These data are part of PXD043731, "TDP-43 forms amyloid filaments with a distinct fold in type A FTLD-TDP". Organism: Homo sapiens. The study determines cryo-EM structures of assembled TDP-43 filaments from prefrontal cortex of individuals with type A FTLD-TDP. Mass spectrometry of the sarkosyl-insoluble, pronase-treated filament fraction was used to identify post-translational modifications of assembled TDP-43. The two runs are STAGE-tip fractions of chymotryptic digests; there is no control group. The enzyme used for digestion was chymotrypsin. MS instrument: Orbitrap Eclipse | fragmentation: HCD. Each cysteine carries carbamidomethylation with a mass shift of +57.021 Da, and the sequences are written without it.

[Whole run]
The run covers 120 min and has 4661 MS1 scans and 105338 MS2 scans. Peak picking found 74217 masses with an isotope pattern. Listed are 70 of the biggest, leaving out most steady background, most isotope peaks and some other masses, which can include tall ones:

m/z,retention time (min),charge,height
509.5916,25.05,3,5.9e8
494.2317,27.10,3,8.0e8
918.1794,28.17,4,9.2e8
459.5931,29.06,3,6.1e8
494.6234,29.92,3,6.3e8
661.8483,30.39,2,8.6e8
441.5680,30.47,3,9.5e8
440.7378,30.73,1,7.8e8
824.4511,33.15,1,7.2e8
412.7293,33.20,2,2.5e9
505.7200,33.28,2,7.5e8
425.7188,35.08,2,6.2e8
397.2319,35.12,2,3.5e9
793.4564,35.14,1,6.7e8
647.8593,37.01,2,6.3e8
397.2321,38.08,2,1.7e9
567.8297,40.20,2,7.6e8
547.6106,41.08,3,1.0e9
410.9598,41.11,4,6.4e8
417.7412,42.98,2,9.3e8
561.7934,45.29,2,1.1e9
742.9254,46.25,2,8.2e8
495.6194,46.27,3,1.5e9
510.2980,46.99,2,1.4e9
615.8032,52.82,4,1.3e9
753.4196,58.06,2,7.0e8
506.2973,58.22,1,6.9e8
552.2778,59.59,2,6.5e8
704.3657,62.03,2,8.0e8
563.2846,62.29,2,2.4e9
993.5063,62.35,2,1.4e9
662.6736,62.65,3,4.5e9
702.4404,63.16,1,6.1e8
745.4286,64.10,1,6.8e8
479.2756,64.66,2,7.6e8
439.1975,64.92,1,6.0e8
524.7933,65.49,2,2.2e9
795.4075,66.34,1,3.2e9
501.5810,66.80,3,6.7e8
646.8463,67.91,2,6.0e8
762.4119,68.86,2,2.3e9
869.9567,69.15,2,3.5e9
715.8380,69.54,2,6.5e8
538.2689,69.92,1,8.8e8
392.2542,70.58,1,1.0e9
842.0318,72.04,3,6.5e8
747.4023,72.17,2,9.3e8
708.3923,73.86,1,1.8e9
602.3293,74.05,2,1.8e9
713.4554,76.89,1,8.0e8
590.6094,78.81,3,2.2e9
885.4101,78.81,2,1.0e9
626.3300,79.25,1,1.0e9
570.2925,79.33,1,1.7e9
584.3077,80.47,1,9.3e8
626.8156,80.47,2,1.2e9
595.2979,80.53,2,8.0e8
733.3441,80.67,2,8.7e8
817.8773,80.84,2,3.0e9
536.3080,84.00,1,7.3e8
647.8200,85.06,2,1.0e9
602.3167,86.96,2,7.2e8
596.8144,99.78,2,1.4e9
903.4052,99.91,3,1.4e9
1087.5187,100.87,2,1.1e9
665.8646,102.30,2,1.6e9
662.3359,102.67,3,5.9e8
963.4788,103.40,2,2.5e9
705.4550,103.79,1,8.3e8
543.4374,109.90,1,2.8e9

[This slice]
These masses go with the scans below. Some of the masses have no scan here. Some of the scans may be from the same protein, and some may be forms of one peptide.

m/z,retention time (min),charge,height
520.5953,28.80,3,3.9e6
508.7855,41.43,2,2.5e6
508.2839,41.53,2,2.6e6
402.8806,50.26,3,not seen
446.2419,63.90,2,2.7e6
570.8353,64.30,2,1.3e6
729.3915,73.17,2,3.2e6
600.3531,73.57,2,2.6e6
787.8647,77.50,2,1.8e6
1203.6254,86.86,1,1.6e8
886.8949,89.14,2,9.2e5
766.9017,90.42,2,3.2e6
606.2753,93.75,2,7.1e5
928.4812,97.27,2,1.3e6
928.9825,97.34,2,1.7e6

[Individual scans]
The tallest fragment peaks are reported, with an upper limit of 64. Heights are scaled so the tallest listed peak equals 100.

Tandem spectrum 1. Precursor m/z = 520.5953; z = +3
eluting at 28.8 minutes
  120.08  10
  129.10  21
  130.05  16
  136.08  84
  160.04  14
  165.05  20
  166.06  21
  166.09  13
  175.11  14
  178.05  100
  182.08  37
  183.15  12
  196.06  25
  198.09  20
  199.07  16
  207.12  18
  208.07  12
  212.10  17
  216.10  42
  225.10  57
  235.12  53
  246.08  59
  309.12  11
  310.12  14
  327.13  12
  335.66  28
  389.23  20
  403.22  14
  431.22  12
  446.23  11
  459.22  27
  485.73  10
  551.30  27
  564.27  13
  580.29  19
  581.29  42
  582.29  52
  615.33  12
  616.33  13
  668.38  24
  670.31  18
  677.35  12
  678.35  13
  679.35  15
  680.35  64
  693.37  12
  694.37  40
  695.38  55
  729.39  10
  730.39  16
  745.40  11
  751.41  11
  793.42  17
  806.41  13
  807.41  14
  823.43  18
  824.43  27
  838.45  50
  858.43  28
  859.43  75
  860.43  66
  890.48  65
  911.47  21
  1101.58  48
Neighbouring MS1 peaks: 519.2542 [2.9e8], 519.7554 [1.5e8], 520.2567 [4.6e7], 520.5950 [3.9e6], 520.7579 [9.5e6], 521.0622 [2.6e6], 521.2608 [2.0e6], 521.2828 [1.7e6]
Putative peptide: SHPHPNPIEVRNY 99%
Protein: WD repeat and FYVE domain-containing protein 3 (WDFY3, Q8IZQ1)
Annotation: Y immonium at 136.08; y7 at 890.48; y5 at 680.35; b2 at 225.10; y9 at 1101.58; y1 at 182.08; b6(2+) at 335.66; b4 at 459.22; y4 at 551.30; b6 at 670.31; y6 at 793.42; a4 at 431.22

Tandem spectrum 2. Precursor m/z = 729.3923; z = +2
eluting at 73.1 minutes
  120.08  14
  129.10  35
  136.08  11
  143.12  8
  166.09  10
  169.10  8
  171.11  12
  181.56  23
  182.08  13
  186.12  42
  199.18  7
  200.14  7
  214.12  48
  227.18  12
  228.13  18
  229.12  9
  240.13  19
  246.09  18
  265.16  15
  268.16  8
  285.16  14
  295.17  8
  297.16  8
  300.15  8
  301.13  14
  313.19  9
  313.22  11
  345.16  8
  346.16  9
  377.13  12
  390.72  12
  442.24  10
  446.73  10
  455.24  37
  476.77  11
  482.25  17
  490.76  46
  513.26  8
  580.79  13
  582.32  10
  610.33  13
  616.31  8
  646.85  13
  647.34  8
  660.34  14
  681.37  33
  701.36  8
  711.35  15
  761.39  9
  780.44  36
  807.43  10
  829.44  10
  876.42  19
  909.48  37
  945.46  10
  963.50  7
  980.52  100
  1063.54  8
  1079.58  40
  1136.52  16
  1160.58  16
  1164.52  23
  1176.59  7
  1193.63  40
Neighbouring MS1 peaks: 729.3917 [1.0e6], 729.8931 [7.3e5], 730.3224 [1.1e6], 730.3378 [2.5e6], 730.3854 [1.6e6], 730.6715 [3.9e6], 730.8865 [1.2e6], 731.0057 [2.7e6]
Putative peptide: KQQGPAAVEAVNVF 99%
Protein: WD repeat and FYVE domain-containing protein 3 (WDFY3, Q8IZQ1)
Annotation: b10 at 980.52; internal-VN at 214.12; b10(2+) at 490.76; internal-VN-CO at 186.12; b11 at 1079.58; b12 at 1193.63; b9 at 909.48; b9(2+) at 455.24; b8 at 780.44; b7 at 681.37; b2-NH3 at 240.13; b10-NH3(2+) at 482.25; y2 at 265.16; internal-AVN at 285.16; F immonium at 120.08; y6-H2O at 660.34; b13(2+) at 646.85; b6 at 610.33; b8(2+) at 390.72; internal-AV at 171.11; y1 at 166.09; b9-NH3(2+) at 446.73; b4 at 442.24; internal-VE at 229.12; internal-VNV at 313.19; internal-PA at 169.10; internal-AVE at 300.15; internal-GPAA at 297.16; internal-AV-CO at 143.12; b12-NH3 at 1176.59; b10-NH3 at 963.50

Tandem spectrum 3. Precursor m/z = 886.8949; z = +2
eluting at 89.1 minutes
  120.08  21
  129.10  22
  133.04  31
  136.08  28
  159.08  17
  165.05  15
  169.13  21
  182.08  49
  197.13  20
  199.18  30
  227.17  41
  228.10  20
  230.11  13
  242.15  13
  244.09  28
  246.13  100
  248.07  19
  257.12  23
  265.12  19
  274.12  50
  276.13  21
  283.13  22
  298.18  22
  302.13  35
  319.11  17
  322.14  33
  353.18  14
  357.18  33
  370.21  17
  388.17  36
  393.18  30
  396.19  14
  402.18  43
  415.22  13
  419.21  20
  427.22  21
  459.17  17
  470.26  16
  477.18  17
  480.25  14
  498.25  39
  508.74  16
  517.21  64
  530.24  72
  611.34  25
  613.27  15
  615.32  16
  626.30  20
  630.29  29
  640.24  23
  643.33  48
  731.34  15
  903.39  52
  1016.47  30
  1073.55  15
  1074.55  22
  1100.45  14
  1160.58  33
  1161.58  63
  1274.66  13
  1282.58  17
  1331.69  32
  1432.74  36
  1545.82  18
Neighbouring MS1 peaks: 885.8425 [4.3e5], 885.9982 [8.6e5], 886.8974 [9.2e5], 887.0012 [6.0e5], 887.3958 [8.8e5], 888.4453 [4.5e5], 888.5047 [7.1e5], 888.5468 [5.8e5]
Putative peptide: CINELTGDIVSCAGTY 99%
Protein: WD repeat and FYVE domain-containing protein 3 (WDFY3, Q8IZQ1)
Annotation: a2 at 246.13; b4 at 517.21; b8 at 903.39; b2 at 274.12; y1 at 182.08; b3 at 388.17; internal-INE at 357.18; y3-H2O at 322.14; a1 at 133.04; b9 at 1016.47; y4-H2O at 393.18; b5 at 630.29; Y immonium at 136.08; y6-H2O at 640.24; y2 at 283.13; y2-H2O at 265.12; internal-SCA at 319.11; internal-INEL at 470.26; b6 at 731.34; b5-NH3 at 613.27; internal-AGT at 230.11; internal-DIVS at 415.22

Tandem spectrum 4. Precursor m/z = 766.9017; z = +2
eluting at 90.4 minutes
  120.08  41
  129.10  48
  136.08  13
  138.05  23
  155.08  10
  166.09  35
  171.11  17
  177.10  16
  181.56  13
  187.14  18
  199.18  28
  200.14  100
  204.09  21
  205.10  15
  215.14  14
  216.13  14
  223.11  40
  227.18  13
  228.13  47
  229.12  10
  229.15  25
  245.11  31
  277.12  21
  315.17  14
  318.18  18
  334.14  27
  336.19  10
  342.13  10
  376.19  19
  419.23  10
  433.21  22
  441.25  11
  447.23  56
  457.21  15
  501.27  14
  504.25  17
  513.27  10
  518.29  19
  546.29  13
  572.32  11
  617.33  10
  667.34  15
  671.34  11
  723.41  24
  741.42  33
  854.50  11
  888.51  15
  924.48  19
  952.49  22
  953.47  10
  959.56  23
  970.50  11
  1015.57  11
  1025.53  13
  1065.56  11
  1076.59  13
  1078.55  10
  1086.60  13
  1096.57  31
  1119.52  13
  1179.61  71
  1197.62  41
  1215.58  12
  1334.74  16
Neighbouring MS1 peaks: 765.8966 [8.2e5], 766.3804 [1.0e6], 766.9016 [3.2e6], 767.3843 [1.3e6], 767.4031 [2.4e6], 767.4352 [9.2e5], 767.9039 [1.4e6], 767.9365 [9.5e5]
Putative peptide: NINDPLKETATIGF 99%
Protein: WD repeat and FYVE domain-containing protein 3 (WDFY3, Q8IZQ1)
Annotation: a2 at 200.14; b11-H2O at 1179.61; b2 at 228.13; b11 at 1197.62; F immonium at 120.08; y2 at 223.11; y1 at 166.09; b10 at 1096.57; b8 at 924.48; y3-H2O at 318.18; b6 at 667.34; y2-H2O at 205.10; b4 at 457.21; y10 at 1076.59; b9 at 1025.53; y4-H2O at 419.23; b9(2+) at 513.27; y3 at 336.19; b10-H2O at 1078.55

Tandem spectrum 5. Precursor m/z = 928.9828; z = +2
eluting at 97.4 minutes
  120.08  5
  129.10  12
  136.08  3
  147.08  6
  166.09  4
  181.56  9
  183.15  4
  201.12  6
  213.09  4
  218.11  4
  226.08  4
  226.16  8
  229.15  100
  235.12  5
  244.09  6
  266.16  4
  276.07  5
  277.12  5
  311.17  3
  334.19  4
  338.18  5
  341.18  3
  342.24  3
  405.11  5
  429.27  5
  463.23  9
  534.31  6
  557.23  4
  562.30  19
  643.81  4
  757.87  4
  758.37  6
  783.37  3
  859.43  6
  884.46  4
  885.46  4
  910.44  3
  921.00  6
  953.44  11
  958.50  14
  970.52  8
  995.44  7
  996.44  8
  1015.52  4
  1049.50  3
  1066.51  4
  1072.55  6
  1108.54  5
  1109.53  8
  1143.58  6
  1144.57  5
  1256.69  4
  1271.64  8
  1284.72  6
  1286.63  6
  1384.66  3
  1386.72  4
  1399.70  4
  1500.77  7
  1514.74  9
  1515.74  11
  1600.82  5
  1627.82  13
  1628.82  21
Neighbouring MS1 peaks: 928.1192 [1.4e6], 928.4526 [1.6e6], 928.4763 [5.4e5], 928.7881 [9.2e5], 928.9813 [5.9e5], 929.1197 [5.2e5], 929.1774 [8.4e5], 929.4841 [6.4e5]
Putative peptide: DLPHVPEAVGGAQNELPL with an M+1 precursor 99%
Protein: WD repeat and FYVE domain-containing protein 3 (WDFY3, Q8IZQ1)
Annotation: y2 at 229.15; b16 isotope at 1628.82; b5 at 562.30; b9 at 958.50; b16 at 1627.82; b15 isotope at 1515.74; b15 at 1514.74; b4 at 463.23; b13 at 1271.64; b8 at 859.43; b15(2+) isotope at 758.37; b11 at 1072.55; a5 at 534.31; a2 at 201.12; b12 at 1143.58; internal-NE at 244.09; internal-PH at 235.12; internal-PHV at 334.19; b15(2+) at 757.87; b10 at 1015.52; internal-NE-H2O at 226.08; y3 at 342.24

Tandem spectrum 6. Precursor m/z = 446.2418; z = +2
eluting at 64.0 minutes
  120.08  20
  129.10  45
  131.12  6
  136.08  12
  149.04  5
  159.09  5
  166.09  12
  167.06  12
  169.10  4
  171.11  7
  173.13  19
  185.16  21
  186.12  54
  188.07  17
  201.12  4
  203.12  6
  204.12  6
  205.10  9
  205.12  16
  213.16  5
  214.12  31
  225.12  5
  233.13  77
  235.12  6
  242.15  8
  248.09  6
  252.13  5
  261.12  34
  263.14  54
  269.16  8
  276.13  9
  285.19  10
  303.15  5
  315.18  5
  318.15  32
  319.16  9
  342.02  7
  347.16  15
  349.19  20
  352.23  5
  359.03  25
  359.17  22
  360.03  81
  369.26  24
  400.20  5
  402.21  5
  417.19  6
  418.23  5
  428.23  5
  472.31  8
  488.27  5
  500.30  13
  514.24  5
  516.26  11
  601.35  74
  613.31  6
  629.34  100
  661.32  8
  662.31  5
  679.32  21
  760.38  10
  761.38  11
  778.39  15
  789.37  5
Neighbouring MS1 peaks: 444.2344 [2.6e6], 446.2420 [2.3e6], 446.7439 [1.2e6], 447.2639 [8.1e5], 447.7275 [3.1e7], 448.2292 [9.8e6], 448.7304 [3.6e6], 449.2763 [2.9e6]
Putative peptide: LVRMEPF 99%
Protein: WD repeat and FYVE domain-containing protein 3 (WDFY3, Q8IZQ1)
Annotation: b5 at 629.34; a5 at 601.35; y2 at 263.14; b3 at 369.26; a2 at 185.16; y5 at 679.32; F immonium at 120.08; y6 at 778.39; b4 at 500.30; y1 at 166.09; internal-VRME at 516.26; y6-H2O at 760.38; y5-H2O at 661.32; a4 at 472.31; internal-RME at 417.19; internal-RMEP at 514.24; b3-NH3 at 352.23; b2 at 213.16; b5(2+) at 315.18

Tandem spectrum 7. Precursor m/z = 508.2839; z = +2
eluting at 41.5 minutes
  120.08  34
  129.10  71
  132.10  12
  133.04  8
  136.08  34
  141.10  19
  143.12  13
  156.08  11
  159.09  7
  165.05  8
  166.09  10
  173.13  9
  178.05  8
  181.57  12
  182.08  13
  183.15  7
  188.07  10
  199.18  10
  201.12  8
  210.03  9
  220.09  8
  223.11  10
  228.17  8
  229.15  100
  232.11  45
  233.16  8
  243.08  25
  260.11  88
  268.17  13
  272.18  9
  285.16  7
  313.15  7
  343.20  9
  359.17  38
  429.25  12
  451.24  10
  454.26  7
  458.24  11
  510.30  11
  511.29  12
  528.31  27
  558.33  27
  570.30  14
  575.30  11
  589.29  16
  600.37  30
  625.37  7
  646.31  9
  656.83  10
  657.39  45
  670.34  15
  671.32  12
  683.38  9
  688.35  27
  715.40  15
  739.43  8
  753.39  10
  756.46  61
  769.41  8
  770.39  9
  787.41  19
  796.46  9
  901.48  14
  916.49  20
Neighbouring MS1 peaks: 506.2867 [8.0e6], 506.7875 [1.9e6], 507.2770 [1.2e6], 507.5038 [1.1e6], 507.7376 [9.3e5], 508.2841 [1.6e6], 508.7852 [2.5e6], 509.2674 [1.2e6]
Putative peptide: VCVVKSNPL 99%
Protein: WD repeat and FYVE domain-containing protein 3 (WDFY3, Q8IZQ1)
Annotation: y2 at 229.15; b2 at 260.11; y7 at 756.46; y6 at 657.39; a2 at 232.11; b3 at 359.17; y5 at 558.33; y8 at 916.49; b7 at 787.41; internal-VKSN at 429.25; y1 at 132.10; b4 at 458.24; b7-NH3 at 770.39; y3 at 343.20; internal-VK at 228.17; y7-NH3 at 739.43; b7-H2O at 769.41; C(cam) immonium at 133.04

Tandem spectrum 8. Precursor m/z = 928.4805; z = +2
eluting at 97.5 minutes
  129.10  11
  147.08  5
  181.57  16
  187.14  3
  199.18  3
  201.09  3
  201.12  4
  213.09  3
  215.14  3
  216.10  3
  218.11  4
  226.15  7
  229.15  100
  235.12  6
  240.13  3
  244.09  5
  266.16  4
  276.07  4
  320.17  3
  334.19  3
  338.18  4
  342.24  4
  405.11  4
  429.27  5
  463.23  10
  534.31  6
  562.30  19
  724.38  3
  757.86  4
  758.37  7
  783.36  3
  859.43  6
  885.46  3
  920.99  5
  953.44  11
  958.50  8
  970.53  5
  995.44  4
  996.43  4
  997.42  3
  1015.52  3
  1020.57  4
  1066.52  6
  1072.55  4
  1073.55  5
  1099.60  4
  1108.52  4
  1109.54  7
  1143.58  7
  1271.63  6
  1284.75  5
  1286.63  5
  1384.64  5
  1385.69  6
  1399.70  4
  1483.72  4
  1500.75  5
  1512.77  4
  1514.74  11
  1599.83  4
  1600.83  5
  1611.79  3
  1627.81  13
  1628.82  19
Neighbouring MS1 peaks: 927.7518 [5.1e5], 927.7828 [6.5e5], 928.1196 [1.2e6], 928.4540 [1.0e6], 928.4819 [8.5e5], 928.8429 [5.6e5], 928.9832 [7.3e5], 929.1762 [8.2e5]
Putative peptide: DLPHVPEAVGGAQNELPL 99%
Protein: WD repeat and FYVE domain-containing protein 3 (WDFY3, Q8IZQ1)
Annotation: y2 at 229.15; b16 isotope at 1628.82; b5 at 562.30; b16 at 1627.81; b15 at 1514.74; b4 at 463.23; b9 at 958.50; b12 at 1143.58; a5 at 534.31; b8 at 859.43; b13 at 1271.63; internal-PH at 235.12; b14 at 1385.69; internal-NE at 244.09; b11 isotope at 1073.55; y15-H2O at 1512.77; b11 at 1072.55; b15(2+) at 757.86; a2 at 201.12; y3 at 342.24; b10 at 1015.52; internal-EA at 201.09; internal-PHV at 334.19; internal-NE-CO at 216.10

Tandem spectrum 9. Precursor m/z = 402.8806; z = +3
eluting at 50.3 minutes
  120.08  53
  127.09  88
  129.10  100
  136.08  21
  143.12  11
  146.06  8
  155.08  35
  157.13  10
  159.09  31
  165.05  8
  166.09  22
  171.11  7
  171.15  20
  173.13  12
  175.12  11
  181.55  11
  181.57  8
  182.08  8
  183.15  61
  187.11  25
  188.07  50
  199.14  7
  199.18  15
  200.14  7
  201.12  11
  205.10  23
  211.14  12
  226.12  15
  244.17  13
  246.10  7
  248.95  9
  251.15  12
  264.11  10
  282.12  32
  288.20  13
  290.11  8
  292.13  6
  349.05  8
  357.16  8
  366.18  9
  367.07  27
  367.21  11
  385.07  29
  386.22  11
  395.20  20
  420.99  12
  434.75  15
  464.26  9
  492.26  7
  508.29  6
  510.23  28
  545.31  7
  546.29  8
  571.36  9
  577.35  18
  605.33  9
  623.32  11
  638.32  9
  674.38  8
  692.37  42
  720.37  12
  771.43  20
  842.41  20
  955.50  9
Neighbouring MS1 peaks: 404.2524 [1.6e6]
Putative peptide: GPPIGSHLDKW 90%
Protein: WD repeat and FYVE domain-containing protein 3 (WDFY3, Q8IZQ1)
Annotation: a2 at 127.09; b2 at 155.08; W immonium at 159.09; y1 at 205.10; y7 at 842.41; y8 at 955.50

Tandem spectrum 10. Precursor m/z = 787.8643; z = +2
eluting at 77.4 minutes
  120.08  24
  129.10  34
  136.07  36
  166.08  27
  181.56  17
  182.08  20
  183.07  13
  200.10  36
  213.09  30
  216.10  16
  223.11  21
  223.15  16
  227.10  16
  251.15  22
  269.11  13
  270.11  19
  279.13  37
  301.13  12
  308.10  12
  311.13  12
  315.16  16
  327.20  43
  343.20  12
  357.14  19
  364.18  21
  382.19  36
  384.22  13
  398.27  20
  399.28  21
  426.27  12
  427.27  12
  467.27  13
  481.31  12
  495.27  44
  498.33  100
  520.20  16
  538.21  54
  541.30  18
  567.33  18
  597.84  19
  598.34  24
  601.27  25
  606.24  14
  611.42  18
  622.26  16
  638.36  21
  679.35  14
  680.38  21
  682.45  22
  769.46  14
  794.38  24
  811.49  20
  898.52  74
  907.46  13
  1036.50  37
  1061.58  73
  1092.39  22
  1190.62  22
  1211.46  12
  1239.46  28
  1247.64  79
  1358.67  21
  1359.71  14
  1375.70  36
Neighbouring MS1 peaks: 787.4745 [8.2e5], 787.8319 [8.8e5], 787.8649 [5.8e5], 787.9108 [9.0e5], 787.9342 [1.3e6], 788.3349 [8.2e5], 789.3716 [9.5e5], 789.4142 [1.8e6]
Putative peptide: HIMIPSDIEPDGSY with an M+1 precursor 99%
Protein: WD repeat and FYVE domain-containing protein 3 (WDFY3, Q8IZQ1)
Annotation: y5 at 538.21; b4 at 495.27; b9 at 1036.50; b3 at 382.19; Y immonium at 136.07; b7 at 794.38; b2 at 251.15; b3-H2O at 364.18; y1 at 182.08; internal-PDG at 270.11; internal-PDGS at 357.14; a2 at 223.15; y5-H2O at 520.20; b6 at 679.35; y2 at 269.11; b8 at 907.46

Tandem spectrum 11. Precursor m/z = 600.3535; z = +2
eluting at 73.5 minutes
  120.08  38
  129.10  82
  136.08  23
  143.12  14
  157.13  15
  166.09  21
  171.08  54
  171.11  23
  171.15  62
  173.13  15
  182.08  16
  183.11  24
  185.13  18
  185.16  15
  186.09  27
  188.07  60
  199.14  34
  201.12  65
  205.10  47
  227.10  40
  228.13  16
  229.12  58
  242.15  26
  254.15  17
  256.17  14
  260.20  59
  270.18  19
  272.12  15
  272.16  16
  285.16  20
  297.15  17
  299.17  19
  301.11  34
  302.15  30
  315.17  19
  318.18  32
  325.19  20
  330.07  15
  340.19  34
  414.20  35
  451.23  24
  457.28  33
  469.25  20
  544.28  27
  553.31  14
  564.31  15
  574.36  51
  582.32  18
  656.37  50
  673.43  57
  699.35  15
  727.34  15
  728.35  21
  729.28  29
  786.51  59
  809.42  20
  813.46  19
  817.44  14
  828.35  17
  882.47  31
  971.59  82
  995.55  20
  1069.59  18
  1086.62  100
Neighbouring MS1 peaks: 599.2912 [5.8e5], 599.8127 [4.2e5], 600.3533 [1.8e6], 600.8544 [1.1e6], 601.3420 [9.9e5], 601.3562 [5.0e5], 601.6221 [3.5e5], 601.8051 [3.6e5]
Putative peptide: IDGQLVNTVKL 99%
Protein: WD repeat and FYVE domain-containing protein 3 (WDFY3, Q8IZQ1)
Annotation: y10 at 1086.62; y9 at 971.59; a2 at 201.12; y7 at 786.51; y2 at 260.20; b2 at 229.12; y6 at 673.43; y5 at 574.36; b4 at 414.20; internal-DGQ at 301.11; internal-VNT at 315.17; internal-GQL at 299.17; y10-NH3 at 1069.59; internal-VNT-H2O at 297.15

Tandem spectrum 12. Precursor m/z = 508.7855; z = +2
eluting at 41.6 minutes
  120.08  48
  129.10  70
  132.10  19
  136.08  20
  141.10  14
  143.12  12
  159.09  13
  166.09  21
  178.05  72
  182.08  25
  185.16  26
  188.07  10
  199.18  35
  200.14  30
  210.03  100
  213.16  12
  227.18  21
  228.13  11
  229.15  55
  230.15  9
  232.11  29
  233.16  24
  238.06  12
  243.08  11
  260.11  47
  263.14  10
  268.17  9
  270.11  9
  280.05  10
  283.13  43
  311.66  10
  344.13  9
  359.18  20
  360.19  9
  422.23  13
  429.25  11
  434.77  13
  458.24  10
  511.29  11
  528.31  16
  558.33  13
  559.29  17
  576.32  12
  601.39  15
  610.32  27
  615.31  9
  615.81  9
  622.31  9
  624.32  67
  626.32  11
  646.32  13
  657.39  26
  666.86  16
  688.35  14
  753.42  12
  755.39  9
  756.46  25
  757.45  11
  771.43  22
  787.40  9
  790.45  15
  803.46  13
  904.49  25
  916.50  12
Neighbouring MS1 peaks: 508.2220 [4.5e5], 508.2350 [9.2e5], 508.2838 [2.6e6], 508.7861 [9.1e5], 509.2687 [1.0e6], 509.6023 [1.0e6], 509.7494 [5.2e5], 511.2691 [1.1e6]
Putative peptide: VCVVKSNPL with an M+1 precursor 99%
Protein: WD repeat and FYVE domain-containing protein 3 (WDFY3, Q8IZQ1)
Annotation: y2 at 229.15; b2 at 260.11; a2 at 232.11; y6 at 657.39; y7 at 756.46; b3 at 359.18; y1 at 132.10; y5 at 558.33; y8 at 916.50; b4 at 458.24

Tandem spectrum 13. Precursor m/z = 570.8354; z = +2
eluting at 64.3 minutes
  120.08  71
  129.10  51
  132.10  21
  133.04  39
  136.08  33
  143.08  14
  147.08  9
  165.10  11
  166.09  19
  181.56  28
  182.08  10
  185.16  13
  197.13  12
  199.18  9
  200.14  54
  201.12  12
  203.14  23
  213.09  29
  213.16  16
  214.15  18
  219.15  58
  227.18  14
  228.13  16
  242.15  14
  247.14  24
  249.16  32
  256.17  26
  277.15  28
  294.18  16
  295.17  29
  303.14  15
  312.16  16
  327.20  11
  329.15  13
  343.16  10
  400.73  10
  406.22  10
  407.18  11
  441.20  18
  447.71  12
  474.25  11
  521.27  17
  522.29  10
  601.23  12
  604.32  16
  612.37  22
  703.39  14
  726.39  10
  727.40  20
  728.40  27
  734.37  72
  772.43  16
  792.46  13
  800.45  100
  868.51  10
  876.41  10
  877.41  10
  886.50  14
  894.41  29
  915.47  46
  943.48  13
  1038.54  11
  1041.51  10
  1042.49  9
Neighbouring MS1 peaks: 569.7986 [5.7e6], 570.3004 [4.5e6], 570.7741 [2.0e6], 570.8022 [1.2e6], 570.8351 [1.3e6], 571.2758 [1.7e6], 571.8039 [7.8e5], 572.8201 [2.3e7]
Putative peptide: AALLKDPTQAL 85%; else another sequence or form 15%
Protein: WD repeat and FYVE domain-containing protein 3 (WDFY3, Q8IZQ1)
Annotation: b3 at 256.17; y2 at 203.14; b6 at 612.37; y1 at 132.10; y7 at 772.43; b2 at 143.08; b8-H2O at 792.46

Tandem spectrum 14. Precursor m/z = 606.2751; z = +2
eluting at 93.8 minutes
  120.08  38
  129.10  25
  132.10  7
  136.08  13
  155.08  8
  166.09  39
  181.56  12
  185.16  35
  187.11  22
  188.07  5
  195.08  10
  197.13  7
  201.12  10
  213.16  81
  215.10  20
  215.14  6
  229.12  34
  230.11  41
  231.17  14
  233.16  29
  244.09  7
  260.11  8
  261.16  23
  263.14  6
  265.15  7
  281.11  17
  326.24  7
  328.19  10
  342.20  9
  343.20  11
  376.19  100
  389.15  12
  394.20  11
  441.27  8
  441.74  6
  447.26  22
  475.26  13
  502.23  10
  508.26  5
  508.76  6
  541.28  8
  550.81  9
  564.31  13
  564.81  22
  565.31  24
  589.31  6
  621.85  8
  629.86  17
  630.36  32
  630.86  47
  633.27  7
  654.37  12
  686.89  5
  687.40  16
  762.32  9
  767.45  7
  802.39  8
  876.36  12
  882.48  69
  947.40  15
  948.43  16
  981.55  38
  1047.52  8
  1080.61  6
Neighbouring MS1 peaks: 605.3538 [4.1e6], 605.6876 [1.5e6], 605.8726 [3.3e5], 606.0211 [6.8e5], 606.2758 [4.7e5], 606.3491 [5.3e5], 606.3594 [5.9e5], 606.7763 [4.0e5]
Putative peptide: MQELMENAVF 90%
Protein: Protein Niban 1 (NIBAN1, Q9BZQ8)
Annotation: y1 at 166.09; F immonium at 120.08; b8 at 947.40; b3 at 389.15; b7 at 876.36; b4 at 502.23; b6 at 762.32; b2 at 260.11; b5 at 633.27; y2 at 265.15

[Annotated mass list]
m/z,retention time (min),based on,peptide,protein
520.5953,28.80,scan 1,SHPHPNPIEVRNY,WDFY3
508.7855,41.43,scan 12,VCVVKSNPL with an M+1 precursor,WDFY3
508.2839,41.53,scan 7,VCVVKSNPL,WDFY3
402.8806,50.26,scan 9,GPPIGSHLDKW,WDFY3
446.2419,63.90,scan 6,LVRMEPF,WDFY3
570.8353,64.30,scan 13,AALLKDPTQAL,WDFY3
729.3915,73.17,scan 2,KQQGPAAVEAVNVF,WDFY3
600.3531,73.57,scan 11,IDGQLVNTVKL,WDFY3
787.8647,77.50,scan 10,HIMIPSDIEPDGSY with an M+1 precursor,WDFY3
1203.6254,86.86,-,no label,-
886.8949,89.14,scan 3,CINELTGDIVSCAGTY,WDFY3
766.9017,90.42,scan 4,NINDPLKETATIGF,WDFY3
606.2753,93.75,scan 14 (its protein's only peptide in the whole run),MQELMENAVF,NIBAN1 (rests on one peptide)
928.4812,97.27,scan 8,DLPHVPEAVGGAQNELPL,WDFY3
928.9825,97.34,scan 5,DLPHVPEAVGGAQNELPL with an M+1 precursor,WDFY3

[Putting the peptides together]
- Scans 1, 2, 3, 4, 5, 6, 7, 8, 9, 10, 11, 12 and 13: 11 peptides of WD repeat and FYVE domain-containing protein 3 (WDFY3, Q8IZQ1). These scans cover residues 162-179, 517-527, 1214-1224, 1435-1443, 2172-2185, 2359-2369, 2800-2806, 2918-2931, 2944-2957, 3176-3191 and 3365-3377 of its 3526 residues.